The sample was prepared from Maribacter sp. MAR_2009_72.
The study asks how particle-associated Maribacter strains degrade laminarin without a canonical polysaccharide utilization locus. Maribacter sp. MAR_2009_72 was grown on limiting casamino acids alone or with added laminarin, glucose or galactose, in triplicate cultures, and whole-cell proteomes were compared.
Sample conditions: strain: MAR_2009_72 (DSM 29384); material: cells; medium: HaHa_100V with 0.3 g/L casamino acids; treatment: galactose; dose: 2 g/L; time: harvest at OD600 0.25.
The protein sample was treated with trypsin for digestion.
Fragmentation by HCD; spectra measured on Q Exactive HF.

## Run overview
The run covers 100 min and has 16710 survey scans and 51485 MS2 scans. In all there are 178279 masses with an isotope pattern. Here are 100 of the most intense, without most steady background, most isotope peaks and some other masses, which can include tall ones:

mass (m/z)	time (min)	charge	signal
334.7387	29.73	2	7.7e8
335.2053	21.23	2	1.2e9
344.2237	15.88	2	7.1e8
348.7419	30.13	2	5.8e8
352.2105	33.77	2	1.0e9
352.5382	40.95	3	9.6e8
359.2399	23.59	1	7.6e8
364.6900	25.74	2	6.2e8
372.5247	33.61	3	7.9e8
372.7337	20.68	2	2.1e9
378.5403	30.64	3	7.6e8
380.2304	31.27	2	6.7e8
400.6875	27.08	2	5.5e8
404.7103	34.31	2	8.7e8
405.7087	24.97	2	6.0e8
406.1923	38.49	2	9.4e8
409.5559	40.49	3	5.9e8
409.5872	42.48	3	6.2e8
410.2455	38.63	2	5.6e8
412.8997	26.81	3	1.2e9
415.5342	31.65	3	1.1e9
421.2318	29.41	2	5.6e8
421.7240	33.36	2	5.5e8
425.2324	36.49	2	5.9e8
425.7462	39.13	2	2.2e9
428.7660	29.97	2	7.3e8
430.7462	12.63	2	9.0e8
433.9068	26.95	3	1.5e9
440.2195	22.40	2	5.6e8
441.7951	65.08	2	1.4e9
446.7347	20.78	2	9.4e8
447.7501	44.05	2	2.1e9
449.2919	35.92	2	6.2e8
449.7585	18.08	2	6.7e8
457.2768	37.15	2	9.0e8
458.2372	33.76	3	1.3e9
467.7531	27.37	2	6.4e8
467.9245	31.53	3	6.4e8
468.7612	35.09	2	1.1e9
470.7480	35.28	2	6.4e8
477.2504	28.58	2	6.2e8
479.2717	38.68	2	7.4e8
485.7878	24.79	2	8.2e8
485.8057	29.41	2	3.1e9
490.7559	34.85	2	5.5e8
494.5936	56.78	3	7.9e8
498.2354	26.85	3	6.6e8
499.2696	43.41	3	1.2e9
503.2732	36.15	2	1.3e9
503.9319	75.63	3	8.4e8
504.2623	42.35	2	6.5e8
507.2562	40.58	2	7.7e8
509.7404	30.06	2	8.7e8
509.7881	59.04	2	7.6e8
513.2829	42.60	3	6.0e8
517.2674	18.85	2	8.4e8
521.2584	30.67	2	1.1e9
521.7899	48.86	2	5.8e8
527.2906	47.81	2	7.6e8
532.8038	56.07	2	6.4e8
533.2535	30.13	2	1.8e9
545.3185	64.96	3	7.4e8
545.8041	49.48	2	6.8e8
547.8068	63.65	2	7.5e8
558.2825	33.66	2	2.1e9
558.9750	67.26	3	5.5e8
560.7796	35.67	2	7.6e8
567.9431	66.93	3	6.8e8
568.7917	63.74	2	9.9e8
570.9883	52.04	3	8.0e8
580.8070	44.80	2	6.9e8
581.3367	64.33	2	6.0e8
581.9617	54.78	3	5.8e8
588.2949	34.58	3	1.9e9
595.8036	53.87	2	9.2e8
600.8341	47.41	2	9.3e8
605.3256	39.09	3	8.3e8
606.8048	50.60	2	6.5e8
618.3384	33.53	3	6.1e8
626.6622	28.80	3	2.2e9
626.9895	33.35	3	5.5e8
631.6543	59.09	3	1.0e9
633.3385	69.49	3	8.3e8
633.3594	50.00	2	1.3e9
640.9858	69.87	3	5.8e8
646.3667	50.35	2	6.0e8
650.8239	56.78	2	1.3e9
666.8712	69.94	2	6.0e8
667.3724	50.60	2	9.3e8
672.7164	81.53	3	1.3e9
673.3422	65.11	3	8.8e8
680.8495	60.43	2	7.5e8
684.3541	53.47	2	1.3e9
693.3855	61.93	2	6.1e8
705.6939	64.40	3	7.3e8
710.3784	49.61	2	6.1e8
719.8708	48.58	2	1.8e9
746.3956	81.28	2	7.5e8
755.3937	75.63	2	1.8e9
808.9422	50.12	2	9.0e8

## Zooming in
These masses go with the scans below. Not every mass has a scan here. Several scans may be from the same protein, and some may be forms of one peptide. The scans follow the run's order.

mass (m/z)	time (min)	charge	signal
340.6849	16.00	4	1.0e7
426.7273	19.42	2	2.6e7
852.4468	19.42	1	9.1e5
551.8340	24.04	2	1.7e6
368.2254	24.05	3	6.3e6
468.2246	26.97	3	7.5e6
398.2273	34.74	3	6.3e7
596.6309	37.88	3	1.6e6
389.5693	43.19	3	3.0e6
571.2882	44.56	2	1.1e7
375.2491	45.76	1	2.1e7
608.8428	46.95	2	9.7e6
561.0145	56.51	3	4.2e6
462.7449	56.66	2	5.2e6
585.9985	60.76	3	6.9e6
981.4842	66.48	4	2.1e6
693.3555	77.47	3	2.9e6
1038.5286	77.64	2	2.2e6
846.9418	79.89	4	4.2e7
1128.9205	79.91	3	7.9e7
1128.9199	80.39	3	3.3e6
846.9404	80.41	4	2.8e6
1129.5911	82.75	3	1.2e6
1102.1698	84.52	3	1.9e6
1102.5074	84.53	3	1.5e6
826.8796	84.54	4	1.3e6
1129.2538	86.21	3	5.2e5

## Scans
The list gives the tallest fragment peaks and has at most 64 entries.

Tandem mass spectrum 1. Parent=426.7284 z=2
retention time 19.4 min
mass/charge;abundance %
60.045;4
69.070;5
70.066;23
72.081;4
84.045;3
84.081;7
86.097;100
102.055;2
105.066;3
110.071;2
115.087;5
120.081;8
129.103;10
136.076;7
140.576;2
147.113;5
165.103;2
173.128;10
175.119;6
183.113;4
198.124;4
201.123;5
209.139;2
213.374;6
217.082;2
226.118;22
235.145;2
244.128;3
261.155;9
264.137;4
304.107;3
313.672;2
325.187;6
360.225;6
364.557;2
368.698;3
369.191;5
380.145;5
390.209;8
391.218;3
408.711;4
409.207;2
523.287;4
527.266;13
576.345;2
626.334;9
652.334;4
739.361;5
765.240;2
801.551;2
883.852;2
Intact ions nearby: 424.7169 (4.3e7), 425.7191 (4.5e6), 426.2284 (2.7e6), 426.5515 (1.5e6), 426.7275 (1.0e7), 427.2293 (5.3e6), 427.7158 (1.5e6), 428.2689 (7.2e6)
Peptide candidates:
1. ISEYVNK - 99%
Fragment assignments:
- 147.113: y1
- 261.155: y2
- 360.225: y3
- 523.287: y4
- 652.334: y5
- 739.361: y6
- 201.123: b2
- 129.103: y1-18
- 244.128: y2-17
- 183.113: b2-18
- 173.128: a2
- 217.082: int. SE
- 380.145: int. SEY
- 60.045: imm. S
- 72.081: imm. V
- 84.045: imm. E-18
- 84.081: imm. K-17
- 86.097: imm. L/I
- 102.055: imm. E
- 136.076: imm. Y

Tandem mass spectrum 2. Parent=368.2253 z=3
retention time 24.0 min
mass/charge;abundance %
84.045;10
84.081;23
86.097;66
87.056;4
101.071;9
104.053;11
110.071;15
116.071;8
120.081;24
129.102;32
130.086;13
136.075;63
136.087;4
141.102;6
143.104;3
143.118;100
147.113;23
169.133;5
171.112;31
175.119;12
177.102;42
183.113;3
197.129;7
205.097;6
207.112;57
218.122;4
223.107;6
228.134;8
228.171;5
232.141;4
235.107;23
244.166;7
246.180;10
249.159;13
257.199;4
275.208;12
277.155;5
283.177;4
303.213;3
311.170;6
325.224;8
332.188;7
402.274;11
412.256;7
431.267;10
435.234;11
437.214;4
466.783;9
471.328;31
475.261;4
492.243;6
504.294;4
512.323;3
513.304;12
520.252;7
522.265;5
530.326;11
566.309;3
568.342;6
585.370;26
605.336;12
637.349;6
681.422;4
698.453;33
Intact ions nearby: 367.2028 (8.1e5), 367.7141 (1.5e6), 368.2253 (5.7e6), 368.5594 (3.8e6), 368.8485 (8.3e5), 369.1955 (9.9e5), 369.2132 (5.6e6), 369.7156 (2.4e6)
Peptide candidates:
1. AVAYINPVKK - 99%
From: Anti-sigma-K factor rskA (SAMN05192540_0252, A0A1H4JAM7, Maribacter dokdonensis)
Fragment assignments:
- 147.113: y1
- 275.208: y2
- 471.328: y4
- 585.370: y5
- 698.453: y6
- 431.267: y7^2+
- 466.783: y8^2+
- 171.112: b2
- 129.102: y1-18
- 130.086: y1-17
- 257.199: y2-18
- 568.342: y5-17
- 681.422: y6-17
- 143.118: a2
- 169.133: int. PV-28
- 197.129: int. PV
- 207.112: int. AY-28
- 228.134: int. IN
- 228.171: int. VK
- 235.107: int. AY
- 249.159: int. YI-28
- 277.155: int. YI
- 311.170: int. NPV
- 325.224: int. PVK
- 84.081: imm. K-17
- 86.097: imm. L/I
- 87.056: imm. N
- 136.075: imm. Y

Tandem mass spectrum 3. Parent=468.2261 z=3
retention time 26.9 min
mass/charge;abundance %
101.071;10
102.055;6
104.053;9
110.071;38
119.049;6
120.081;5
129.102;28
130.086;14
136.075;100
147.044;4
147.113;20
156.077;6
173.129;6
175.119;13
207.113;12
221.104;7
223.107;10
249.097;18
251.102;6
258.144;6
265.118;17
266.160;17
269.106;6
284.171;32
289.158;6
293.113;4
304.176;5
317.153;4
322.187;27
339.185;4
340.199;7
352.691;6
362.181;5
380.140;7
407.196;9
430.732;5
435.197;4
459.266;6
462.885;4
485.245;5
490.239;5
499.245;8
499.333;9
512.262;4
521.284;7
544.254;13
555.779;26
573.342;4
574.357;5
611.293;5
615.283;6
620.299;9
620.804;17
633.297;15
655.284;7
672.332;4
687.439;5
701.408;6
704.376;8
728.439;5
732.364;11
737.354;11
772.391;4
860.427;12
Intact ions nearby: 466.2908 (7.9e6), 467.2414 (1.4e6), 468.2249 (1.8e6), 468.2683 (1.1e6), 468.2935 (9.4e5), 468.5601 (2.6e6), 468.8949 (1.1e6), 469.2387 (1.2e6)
Peptide candidates:
1. YESYASEEIRR - 99%
Fragment assignments:
- 175.119: y1
- 573.342: y4
- 430.732: y7^2+
- 512.262: y8^2+
- 555.779: y9^2+
- 620.299: y10^2+
- 293.113: b2
- 380.140: b3
- 772.391: y6-17
- 611.293: y10-18^2+
- 265.118: a2
- 102.055: imm. E
- 136.075: imm. Y

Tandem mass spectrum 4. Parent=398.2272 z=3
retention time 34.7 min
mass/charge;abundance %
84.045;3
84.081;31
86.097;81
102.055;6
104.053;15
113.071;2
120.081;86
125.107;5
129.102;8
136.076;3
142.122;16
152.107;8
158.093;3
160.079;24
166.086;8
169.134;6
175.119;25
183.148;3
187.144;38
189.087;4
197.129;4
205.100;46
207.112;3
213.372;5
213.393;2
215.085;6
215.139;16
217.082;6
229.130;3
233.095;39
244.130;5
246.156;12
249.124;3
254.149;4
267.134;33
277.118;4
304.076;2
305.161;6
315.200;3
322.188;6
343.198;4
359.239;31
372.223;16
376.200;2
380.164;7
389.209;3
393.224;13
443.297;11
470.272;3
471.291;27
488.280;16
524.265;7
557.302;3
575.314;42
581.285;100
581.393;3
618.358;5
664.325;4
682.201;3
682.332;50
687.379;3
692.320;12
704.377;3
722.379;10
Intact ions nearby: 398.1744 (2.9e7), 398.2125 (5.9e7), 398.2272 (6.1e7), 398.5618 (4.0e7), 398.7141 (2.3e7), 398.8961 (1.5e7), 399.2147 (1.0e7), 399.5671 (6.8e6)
Peptide candidates:
1. KSGVVFSELAR - 99%
Fragment assignments:
- 175.119: y1
- 246.156: y2
- 359.239: y3
- 488.280: y4
- 575.314: y5
- 722.379: y6
- 372.223: b4
- 471.291: b5
- 618.358: b6
- 158.093: y1-17
- 229.130: y2-17
- 470.272: y4-18
- 557.302: y5-18
- 704.377: y6-18
- 687.379: b7-18
- 443.297: a5
- 244.130: int. SGV
- 343.198: int. SGVV
- 84.045: imm. E-18
- 84.081: imm. K-17
- 86.097: imm. L/I
- 102.055: imm. E
- 120.081: imm. F

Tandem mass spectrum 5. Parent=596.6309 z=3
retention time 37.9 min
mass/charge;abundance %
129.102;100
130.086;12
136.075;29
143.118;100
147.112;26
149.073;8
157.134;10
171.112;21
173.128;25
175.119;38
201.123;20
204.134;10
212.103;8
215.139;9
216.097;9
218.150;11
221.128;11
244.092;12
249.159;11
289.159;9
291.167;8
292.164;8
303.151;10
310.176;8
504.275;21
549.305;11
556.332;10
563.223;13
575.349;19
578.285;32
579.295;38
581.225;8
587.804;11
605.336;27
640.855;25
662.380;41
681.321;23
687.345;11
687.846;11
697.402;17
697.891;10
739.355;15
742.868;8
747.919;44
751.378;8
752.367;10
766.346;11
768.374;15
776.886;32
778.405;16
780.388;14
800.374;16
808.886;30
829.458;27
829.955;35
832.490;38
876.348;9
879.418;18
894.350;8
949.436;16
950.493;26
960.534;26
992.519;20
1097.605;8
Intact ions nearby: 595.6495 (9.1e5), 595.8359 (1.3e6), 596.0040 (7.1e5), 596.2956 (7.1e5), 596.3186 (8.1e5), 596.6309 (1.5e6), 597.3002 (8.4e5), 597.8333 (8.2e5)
Peptide candidates: unidentified

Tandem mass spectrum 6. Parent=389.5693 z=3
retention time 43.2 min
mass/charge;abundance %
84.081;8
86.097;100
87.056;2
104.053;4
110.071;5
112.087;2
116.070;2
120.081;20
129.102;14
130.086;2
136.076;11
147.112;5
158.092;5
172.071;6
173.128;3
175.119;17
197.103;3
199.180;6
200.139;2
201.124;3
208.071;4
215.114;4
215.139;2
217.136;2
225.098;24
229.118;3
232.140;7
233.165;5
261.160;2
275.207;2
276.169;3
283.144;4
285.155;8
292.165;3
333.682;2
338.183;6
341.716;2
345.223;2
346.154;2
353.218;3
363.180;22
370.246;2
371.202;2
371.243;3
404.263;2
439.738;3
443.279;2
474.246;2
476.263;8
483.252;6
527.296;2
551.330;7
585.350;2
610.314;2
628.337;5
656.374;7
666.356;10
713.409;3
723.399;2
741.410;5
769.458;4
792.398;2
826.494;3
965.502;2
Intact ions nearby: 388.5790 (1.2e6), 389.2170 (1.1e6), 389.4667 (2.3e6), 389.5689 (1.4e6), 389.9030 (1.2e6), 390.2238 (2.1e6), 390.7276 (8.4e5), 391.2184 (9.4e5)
Peptide candidates:
1. IGNLIAFYKK - 99%
Fragment assignments:
- 147.112: y1
- 275.207: y2
- 656.374: y5
- 769.458: y6
- 285.155: b3
- 129.102: y1-18
- 130.086: y1-17
- 84.081: imm. K-17
- 86.097: imm. L/I
- 87.056: imm. N
- 120.081: imm. F
- 136.076: imm. Y
Looks chimeric with: SHIVGRPMSILMGR, 4+, precursor 389.22. Ions: y1 175.119, b2 225.098, y2 232.140, b3 338.183, y3 363.180, y4 476.263, b9 965.502

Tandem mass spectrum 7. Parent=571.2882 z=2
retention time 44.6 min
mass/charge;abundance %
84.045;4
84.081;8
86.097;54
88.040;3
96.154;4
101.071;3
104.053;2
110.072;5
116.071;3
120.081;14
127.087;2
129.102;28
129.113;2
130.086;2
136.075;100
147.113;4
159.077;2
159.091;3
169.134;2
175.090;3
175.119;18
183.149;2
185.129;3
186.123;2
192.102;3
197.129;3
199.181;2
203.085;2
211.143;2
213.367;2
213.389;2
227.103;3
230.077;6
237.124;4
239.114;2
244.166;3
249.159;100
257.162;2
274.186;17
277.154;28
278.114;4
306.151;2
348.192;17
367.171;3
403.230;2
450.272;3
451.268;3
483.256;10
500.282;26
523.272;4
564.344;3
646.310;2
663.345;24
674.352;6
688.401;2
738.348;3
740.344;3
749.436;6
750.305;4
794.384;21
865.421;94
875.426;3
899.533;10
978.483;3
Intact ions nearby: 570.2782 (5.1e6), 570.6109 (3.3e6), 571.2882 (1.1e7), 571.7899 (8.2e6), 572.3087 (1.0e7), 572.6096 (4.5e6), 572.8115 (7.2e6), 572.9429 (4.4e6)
Peptide candidates:
1. YIAMYPEVR - 99%
From: Anti-sigma-K factor rskA (SAMN05192540_0252, A0A1H4JAM7, Maribacter dokdonensis)
Fragment assignments:
- 175.119: y1
- 274.186: y2
- 403.230: y3
- 500.282: y4
- 663.345: y5
- 794.384: y6
- 865.421: y7
- 277.154: b2
- 348.192: b3
- 257.162: y2-17
- 483.256: y4-17
- 249.159: a2
- 175.090: int. AM-28
- 185.129: int. IA
- 203.085: int. AM
- 227.103: int. PE
- 84.045: imm. E-18
- 86.097: imm. L/I
- 104.053: imm. M
- 129.113: imm. R
- 136.075: imm. Y

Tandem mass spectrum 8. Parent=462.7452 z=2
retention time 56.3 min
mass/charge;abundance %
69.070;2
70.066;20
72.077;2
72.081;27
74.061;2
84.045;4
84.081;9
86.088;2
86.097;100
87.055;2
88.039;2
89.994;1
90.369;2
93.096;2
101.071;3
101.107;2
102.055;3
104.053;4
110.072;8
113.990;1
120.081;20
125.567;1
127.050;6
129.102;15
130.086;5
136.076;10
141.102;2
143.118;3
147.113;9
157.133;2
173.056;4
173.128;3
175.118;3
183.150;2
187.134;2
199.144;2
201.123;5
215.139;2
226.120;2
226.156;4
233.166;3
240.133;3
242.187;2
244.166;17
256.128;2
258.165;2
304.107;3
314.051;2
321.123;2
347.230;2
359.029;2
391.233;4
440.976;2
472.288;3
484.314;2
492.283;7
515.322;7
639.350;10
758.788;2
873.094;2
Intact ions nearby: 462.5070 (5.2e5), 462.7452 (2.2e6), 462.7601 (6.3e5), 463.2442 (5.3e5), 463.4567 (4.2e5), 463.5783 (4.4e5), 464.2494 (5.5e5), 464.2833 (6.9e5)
Peptide candidates:
1. GDIFTFPK - 99%
Fragment assignments:
- 147.113: y1
- 244.166: y2
- 391.233: y3
- 492.283: y4
- 639.350: y5
- 173.056: b2
- 129.102: y1-18
- 130.086: y1-17
- 226.156: y2-18
- 70.066: imm. P
- 74.061: imm. T
- 84.081: imm. K-17
- 86.097: imm. L/I
- 88.039: imm. D
- 101.107: imm. K
- 120.081: imm. F

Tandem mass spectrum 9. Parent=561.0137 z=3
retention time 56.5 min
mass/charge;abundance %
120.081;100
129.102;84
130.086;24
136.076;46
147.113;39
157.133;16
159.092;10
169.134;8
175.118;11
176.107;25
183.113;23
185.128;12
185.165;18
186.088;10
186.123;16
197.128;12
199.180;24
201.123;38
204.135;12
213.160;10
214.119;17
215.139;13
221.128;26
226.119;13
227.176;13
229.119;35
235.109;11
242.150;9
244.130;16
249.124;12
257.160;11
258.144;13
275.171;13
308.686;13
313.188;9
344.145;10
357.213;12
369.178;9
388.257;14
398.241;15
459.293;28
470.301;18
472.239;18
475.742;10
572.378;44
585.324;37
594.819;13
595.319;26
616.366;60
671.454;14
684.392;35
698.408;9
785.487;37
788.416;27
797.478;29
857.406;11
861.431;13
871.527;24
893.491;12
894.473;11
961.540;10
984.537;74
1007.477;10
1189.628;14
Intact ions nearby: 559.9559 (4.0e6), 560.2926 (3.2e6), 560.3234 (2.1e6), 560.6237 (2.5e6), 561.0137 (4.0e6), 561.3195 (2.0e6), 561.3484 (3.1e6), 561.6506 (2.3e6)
Peptide candidates:
1. IVKDVEIVNVLAIQK - 98%
Fragment assignments:
- 147.113: y1
- 275.171: y2
- 388.257: y3
- 459.293: y4
- 572.378: y5
- 785.487: y7
- 213.160: b2
- 684.392: b6
- 797.478: b7
- 129.102: y1-18
- 130.086: y1-17
- 257.160: y2-18
- 258.144: y2-17
- 185.165: a2
- 313.188: int. VNV
- 344.145: int. DVE
- 398.241: int. NVLA
- 472.239: int. KDVE
Looks chimeric with: IDLDKLPVGDPTLSAK, 3+, precursor 561.32. Ions: b2 229.119, b5 585.324, y6 616.366, b6 698.408, y8 788.416, y10 984.537

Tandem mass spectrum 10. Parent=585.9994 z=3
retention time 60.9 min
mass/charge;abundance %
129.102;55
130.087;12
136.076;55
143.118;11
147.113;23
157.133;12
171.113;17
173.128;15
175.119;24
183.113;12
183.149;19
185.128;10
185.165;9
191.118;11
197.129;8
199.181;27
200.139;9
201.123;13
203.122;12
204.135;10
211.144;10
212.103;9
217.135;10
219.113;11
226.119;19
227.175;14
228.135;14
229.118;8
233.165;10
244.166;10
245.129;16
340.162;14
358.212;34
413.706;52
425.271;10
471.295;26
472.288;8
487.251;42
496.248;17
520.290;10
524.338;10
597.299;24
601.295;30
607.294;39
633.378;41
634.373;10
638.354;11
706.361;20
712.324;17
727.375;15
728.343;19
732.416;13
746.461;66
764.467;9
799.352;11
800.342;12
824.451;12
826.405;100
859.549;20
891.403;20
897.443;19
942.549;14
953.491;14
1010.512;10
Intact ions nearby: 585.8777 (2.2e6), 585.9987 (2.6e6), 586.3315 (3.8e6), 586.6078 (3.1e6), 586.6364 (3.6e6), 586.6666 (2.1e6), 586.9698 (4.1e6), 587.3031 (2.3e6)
Peptide candidates:
1. KFPFLILAPQNPNEK - 99%
Fragment assignments:
- 147.113: y1
- 487.251: y4
- 601.295: y5
- 826.405: y7
- 413.706: y7^2+
- 897.443: y8
- 520.290: b4
- 633.378: b5
- 746.461: b6
- 859.549: b7
- 129.102: y1-18
- 130.087: y1-17
- 712.324: y6-17
- 340.162: int. PQN
- 358.212: int. PFL
- 471.295: int. PFLI

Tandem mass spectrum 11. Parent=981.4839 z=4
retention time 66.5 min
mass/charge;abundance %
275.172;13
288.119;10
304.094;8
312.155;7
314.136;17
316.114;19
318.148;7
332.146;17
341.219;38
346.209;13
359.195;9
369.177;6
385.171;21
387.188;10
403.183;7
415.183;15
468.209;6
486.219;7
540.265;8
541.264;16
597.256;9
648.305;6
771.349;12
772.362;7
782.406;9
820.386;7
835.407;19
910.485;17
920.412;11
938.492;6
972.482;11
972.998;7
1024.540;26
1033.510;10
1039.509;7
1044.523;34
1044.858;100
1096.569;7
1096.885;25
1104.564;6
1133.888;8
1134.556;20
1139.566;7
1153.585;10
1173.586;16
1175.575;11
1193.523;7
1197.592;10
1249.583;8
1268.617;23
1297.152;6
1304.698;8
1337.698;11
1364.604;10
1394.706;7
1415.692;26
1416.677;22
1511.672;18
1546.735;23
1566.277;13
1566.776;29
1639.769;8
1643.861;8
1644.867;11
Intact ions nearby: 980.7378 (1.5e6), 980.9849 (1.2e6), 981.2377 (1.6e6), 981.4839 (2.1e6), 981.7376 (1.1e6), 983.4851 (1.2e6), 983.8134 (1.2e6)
Peptide candidates:
1. TETATEGVPVDLDN(deam)KGVGPITSVKFDDTINEEMAAAGK at M+2 - 55%
2. TETATEGVPVDLDNKGVGPITSVKFDDTINEEMAAAGK at M+3 - 35%
Fragment assignments (top candidate):
- 275.172: y3
- 346.209: y4
- 920.412: y9
- 1033.510: y10
- 1134.556: y11
- 1249.583: y12
- 1364.604: y13
- 1511.672: y14
- 1639.769: y15
- 820.386: y15^2+
- 1175.575: y23^2+
- 1297.152: y25^2+
- 1566.776: y30^2+
- 1044.858: y30^3+
- 1096.885: y32^3+
- 1173.586: y34^3+
- 332.146: b3
- 403.183: b4
- 314.136: b3-18
- 385.171: b4-18
- 486.219: b5-18
- 771.349: b8-18
- 1039.509: b21-18^2+
- 288.119: int. TEG
- 312.155: int. PVD
- 387.188: int. TEGV
- 540.265: int. PVDLD
- 541.264: int. PVDLD 13C

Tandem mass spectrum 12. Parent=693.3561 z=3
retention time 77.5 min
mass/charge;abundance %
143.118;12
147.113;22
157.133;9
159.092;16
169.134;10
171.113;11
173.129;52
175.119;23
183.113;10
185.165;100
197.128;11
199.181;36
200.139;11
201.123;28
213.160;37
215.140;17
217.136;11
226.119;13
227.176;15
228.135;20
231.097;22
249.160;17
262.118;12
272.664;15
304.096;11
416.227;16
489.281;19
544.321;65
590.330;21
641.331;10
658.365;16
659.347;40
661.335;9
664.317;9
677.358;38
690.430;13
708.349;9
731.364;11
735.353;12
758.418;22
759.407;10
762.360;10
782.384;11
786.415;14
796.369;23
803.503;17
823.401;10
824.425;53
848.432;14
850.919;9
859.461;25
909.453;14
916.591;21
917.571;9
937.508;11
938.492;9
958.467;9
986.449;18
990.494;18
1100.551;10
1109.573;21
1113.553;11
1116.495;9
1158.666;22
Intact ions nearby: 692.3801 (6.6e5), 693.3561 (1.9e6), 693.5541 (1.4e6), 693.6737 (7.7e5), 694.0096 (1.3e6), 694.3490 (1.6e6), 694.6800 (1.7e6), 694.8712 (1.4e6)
Peptide candidates:
1. FNSAQIDLSYLFSTSQVR at M+2 - 90%
Fragment assignments:
- 175.119: y1
- 489.281: y4
- 590.330: y5
- 677.358: y6
- 824.425: y7
- 937.508: y8
- 708.349: y12^2+
- 262.118: b2
- 661.335: b6
- 659.347: y6-18
- 958.467: b9-18

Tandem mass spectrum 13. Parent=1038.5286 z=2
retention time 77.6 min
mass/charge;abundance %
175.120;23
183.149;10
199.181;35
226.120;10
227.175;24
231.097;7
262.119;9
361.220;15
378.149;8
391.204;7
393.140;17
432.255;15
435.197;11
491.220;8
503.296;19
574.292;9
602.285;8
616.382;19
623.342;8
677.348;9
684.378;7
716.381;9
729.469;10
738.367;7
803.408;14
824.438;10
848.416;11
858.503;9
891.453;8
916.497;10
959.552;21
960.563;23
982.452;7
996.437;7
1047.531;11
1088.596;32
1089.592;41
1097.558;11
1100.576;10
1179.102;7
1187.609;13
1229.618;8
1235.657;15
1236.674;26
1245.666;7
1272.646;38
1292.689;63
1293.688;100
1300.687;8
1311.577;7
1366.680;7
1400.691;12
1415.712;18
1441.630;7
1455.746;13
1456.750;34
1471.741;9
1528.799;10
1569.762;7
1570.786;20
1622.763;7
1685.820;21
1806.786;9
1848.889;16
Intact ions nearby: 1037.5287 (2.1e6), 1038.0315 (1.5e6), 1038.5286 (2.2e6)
Peptide candidates:
1. FNSAQIDLSYLFSTSQVR - 90%
Fragment assignments:
- 175.120: y1
- 677.348: y6
- 824.438: y7
- 1100.576: y9
- 1187.609: y10
- 1300.687: y11
- 1415.712: y12
- 1528.799: y13
- 262.119: b2
- 1569.762: b14-18

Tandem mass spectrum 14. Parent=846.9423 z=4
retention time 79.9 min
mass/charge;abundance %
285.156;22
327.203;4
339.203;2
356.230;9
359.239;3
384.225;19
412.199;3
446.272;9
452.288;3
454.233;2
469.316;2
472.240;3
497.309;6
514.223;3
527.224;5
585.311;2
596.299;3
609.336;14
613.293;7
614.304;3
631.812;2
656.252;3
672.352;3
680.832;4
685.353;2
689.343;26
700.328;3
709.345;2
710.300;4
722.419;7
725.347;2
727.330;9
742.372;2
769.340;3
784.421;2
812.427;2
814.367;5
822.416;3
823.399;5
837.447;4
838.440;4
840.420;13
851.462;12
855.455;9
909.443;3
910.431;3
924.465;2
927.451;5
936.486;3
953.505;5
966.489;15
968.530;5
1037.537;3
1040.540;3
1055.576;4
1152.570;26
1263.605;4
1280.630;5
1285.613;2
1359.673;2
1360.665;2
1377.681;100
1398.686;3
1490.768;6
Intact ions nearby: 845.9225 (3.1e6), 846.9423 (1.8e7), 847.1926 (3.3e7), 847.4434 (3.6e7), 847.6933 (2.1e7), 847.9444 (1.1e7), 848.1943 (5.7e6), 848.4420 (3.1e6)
Peptide candidates:
1. GINVITEGALSPSGTGNVNIIPQWDELYSAIR - 99%
Fragment assignments:
- 359.239: y3
- 446.272: y4
- 609.336: y5
- 722.419: y6
- 851.462: y7
- 966.489: y8
- 1152.570: y9
- 1280.630: y10
- 1377.681: y11
- 689.343: y11^2+
- 1490.768: y12
- 285.156: b3
- 384.225: b4
- 497.309: b5
- 784.421: b8
- 855.455: b9
- 1055.576: b11
- 1263.605: y10-17
- 631.812: y10-18^2+
- 1359.673: y11-18
- 1360.665: y11-17
- 680.832: y11-17^2+
- 837.447: b9-18
- 356.230: a4
- 469.316: a5
- 327.203: int. INV
- 339.203: int. IPQ
- 412.199: int. PQW
- 452.288: int. IIPQ
- 514.223: int. PSGTGN
- 527.224: int. PQWD

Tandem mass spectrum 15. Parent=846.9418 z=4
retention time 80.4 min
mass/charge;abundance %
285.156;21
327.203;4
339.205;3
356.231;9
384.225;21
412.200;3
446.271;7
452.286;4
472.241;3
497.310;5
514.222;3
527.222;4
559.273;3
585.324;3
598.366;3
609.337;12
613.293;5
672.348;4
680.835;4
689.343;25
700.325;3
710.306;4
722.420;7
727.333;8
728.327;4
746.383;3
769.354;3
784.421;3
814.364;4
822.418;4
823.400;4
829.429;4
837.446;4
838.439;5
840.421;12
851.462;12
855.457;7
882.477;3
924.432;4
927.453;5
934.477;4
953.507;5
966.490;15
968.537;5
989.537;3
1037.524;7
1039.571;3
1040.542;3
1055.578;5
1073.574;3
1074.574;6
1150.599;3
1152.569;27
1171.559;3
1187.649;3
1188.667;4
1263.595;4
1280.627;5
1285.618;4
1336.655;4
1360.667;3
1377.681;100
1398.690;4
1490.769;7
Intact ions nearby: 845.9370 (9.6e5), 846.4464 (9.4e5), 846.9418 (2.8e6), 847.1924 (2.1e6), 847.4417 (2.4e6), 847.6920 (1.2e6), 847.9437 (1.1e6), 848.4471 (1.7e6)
Same precursor as scan 14. The peaks in common include that scan's y6, y7, y8, y9, y10, y11, y11^2+ and y12.
Peptide candidates:
1. GINVITEGALSPSGTGNVNIIPQWDELYSAIR - 99%
Fragment assignments:
- 446.271: y4
- 609.337: y5
- 722.420: y6
- 851.462: y7
- 966.490: y8
- 1152.569: y9
- 1280.627: y10
- 1377.681: y11
- 689.343: y11^2+
- 1490.769: y12
- 285.156: b3
- 384.225: b4
- 497.310: b5
- 784.421: b8
- 855.457: b9
- 968.537: b10
- 1055.578: b11
- 1263.595: y10-17
- 1360.667: y11-17
- 680.835: y11-17^2+
- 837.446: b9-18
- 838.439: b9-17
- 356.231: a4
- 327.203: int. INV
- 339.205: int. IPQ
- 412.200: int. PQW
- 452.286: int. IIPQ
- 514.222: int. PSGTGN
- 527.222: int. PQWD
- 769.354: int. PQWDEL

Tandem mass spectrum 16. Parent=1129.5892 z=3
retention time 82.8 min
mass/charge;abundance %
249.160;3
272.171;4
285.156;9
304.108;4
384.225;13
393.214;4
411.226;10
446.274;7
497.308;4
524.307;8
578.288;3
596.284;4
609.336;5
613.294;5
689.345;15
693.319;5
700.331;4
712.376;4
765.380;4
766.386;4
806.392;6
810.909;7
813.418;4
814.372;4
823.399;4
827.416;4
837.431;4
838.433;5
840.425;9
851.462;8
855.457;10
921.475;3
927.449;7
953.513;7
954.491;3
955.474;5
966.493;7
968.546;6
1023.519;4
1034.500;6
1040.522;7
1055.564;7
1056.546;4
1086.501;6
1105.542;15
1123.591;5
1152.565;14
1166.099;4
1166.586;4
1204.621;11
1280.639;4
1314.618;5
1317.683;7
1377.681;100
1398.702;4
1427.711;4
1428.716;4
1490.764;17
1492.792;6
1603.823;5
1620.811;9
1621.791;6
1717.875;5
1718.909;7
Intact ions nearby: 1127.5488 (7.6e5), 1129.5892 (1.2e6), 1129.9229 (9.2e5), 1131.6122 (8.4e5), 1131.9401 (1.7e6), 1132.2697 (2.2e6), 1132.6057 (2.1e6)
Peptide candidates:
1. GINVITEGALSPSGTGNVNIIPQWDELYSAIR at M+2 - 80%
2. GINVITEGALSPSGTGN(deam)VNIIPQWDELYSAIR at M+1 - 15%
Fragment assignments (top candidate):
- 446.274: y4
- 609.336: y5
- 851.462: y7
- 966.493: y8
- 1152.565: y9
- 1280.639: y10
- 1377.681: y11
- 689.345: y11^2+
- 1490.764: y12
- 1717.875: y14
- 285.156: b3
- 384.225: b4
- 497.308: b5
- 855.457: b9
- 968.546: b10
- 1055.564: b11
- 838.433: b9-17

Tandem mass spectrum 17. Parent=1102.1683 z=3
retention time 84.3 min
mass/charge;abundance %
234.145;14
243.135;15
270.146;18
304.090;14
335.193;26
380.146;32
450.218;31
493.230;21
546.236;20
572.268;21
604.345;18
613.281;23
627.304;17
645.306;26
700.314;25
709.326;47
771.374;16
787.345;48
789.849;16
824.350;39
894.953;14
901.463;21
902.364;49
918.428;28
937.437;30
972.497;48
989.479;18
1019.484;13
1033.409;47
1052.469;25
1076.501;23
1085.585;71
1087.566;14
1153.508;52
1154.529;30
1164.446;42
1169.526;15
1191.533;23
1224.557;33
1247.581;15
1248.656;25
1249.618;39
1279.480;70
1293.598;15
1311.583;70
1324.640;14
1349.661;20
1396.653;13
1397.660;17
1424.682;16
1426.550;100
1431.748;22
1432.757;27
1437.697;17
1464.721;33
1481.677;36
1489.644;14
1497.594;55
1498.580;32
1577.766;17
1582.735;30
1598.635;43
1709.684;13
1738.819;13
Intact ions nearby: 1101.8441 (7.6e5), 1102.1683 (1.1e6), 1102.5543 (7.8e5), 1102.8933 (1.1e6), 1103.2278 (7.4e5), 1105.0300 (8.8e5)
Peptide candidates:
1. STVEEVKQAIYTDLQTAFDMMDSSYDTSK at M+1 - 95%
Fragment assignments:
- 234.145: y2
- 335.193: y3
- 450.218: y4
- 613.281: y5
- 700.314: y6
- 787.345: y7
- 902.364: y8
- 1033.409: y9
- 1164.446: y10
- 1279.480: y11
- 1426.550: y12
- 1497.594: y13
- 1598.635: y14
- 546.236: b5
- 645.306: b6
- 901.463: b8
- 972.497: b9
- 1085.585: b10
- 1248.656: b11
- 1464.721: b13
- 1709.684: y15-17
- 270.146: b3-18
- 627.304: b6-18
- 894.953: b16-18^2+
- 1293.598: b23-18^2+
- 380.146: int. YTD
- 493.230: int. IYTD

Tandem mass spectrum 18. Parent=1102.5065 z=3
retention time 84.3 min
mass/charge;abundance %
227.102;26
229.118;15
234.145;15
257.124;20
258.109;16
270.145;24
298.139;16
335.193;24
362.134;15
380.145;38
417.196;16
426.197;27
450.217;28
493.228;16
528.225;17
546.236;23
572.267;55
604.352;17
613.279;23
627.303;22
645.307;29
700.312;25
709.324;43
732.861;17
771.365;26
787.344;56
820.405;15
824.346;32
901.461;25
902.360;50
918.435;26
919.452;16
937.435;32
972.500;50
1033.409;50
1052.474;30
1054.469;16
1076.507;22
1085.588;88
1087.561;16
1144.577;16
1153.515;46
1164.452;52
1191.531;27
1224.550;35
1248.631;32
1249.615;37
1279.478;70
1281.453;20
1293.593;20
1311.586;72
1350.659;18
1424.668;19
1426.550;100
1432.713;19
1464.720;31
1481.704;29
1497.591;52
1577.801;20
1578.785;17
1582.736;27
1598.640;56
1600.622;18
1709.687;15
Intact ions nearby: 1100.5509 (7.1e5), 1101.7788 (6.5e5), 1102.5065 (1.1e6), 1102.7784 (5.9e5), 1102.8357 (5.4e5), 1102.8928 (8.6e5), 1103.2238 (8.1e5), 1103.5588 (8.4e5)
Peptide candidates:
1. STVEEVKQAIYTDLQTAFDMMDSSYDTSK at M+2 - 99%
Fragment assignments:
- 234.145: y2
- 335.193: y3
- 450.217: y4
- 613.279: y5
- 700.312: y6
- 787.344: y7
- 902.360: y8
- 1033.409: y9
- 1164.452: y10
- 1279.478: y11
- 1426.550: y12
- 1497.591: y13
- 1598.640: y14
- 417.196: b4
- 546.236: b5
- 645.307: b6
- 901.461: b8
- 972.500: b9
- 1085.588: b10
- 1248.631: b11
- 1464.720: b13
- 732.861: b13^2+
- 1577.801: b14
- 298.139: y5-18^2+
- 1709.687: y15-17
- 270.145: b3-18
- 528.225: b5-18
- 627.303: b6-18
- 1293.593: b23-18^2+
- 229.118: int. VE
- 362.134: int. YTD-18
- 380.145: int. YTD
- 493.228: int. IYTD

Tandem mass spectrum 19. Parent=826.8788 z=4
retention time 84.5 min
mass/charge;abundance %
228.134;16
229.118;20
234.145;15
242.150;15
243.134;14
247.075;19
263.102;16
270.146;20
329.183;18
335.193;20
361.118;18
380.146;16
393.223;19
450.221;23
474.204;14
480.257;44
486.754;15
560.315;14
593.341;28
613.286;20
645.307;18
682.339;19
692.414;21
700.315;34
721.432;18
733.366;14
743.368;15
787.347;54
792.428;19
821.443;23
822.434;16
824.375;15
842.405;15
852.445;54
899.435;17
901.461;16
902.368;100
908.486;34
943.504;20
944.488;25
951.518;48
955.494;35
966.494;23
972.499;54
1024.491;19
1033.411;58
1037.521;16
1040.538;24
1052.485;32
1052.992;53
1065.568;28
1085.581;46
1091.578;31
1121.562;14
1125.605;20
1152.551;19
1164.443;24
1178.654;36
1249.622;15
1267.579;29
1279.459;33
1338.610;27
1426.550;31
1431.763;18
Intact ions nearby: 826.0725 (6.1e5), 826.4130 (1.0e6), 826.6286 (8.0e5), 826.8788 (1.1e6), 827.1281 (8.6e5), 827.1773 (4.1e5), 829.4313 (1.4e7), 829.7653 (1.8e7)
Peptide candidates:
1. STVEEVKQAIYTDLQTAFDMMDSSYDTSK at M+1 - 95%
Fragment assignments:
- 234.145: y2
- 335.193: y3
- 450.221: y4
- 613.286: y5
- 700.315: y6
- 787.347: y7
- 902.368: y8
- 1033.411: y9
- 1164.443: y10
- 1426.550: y12
- 645.307: b6
- 901.461: b8
- 972.499: b9
- 486.754: b9^2+
- 1085.581: b10
- 270.146: b3-18
- 380.146: int. YTD

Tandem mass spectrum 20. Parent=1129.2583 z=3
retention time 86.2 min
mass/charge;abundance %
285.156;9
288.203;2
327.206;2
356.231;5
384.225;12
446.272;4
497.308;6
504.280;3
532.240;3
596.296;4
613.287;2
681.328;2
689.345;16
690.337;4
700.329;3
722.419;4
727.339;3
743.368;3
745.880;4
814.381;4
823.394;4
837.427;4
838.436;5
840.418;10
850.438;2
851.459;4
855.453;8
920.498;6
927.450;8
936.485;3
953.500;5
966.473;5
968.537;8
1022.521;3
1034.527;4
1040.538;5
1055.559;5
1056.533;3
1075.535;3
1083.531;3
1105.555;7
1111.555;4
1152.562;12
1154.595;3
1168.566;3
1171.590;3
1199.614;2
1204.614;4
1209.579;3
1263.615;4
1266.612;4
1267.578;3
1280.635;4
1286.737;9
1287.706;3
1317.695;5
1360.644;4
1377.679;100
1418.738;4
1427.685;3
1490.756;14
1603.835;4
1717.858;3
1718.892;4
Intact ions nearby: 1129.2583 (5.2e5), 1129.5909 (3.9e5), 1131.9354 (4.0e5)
Peptide candidates:
1. GINVITEGALSPSGTGNVNIIPQWDELYSAIR at M+1 - 75%
2. GINVITEGALSPSGTGNVN(deam)IIPQWDELYSAIR - 15%
3. GINVITEGALSPSGTGN(deam)VNIIPQWDELYSAIR - 5%
Fragment assignments (top candidate):
- 288.203: y2
- 446.272: y4
- 722.419: y6
- 851.459: y7
- 966.473: y8
- 1152.562: y9
- 1280.635: y10
- 1377.679: y11
- 689.345: y11^2+
- 1490.756: y12
- 745.880: y12^2+
- 1603.835: y13
- 1717.858: y14
- 285.156: b3
- 384.225: b4
- 497.308: b5
- 855.453: b9
- 968.537: b10
- 1055.559: b11
- 1263.615: y10-17
- 1360.644: y11-17
- 850.438: y14-18^2+
- 838.436: b9-17
- 356.231: a4

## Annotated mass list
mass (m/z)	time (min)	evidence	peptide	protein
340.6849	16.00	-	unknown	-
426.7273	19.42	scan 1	ISEYVNK	-
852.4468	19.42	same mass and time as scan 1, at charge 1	ISEYVNK	-
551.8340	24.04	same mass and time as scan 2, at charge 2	AVAYINPVKK	Anti-sigma-K factor rskA (A0A1H4JAM7)
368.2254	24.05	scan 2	AVAYINPVKK	Anti-sigma-K factor rskA (A0A1H4JAM7)
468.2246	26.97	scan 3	YESYASEEIRR	-
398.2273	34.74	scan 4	KSGVVFSELAR	-
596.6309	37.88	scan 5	unknown	-
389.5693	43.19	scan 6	IGNLIAFYKK	-
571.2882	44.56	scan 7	YIAMYPEVR	Anti-sigma-K factor rskA (A0A1H4JAM7)
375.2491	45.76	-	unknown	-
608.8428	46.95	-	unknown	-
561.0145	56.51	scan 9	IVKDVEIVNVLAIQK	-
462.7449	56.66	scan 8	GDIFTFPK	-
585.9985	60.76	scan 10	KFPFLILAPQNPNEK	-
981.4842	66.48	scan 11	TETATEGVPVDLDN(deam)KGVGPITSVKFDDTINEEMAAAGK at M+2 (uncertain)	-
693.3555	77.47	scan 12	FNSAQIDLSYLFSTSQVR at M+2	-
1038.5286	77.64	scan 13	FNSAQIDLSYLFSTSQVR	-
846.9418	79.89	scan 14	GINVITEGALSPSGTGNVNIIPQWDELYSAIR	-
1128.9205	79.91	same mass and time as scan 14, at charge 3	GINVITEGALSPSGTGNVNIIPQWDELYSAIR	-
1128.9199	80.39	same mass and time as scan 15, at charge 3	GINVITEGALSPSGTGNVNIIPQWDELYSAIR	-
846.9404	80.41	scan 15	GINVITEGALSPSGTGNVNIIPQWDELYSAIR	-
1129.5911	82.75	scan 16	GINVITEGALSPSGTGNVNIIPQWDELYSAIR at M+2 (uncertain)	-
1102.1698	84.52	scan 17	STVEEVKQAIYTDLQTAFDMMDSSYDTSK at M+1	-
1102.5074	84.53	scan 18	STVEEVKQAIYTDLQTAFDMMDSSYDTSK at M+2	-
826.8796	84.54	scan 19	STVEEVKQAIYTDLQTAFDMMDSSYDTSK at M+1	-
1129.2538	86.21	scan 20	GINVITEGALSPSGTGNVNIIPQWDELYSAIR at M+1 (uncertain)	-

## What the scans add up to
- Scans 2 and 7: 2 peptides of Anti-sigma-K factor rskA (SAMN05192540_0252, A0A1H4JAM7, Maribacter dokdonensis). These scans cover residues 33-41 and 165-174 of its 252 residues.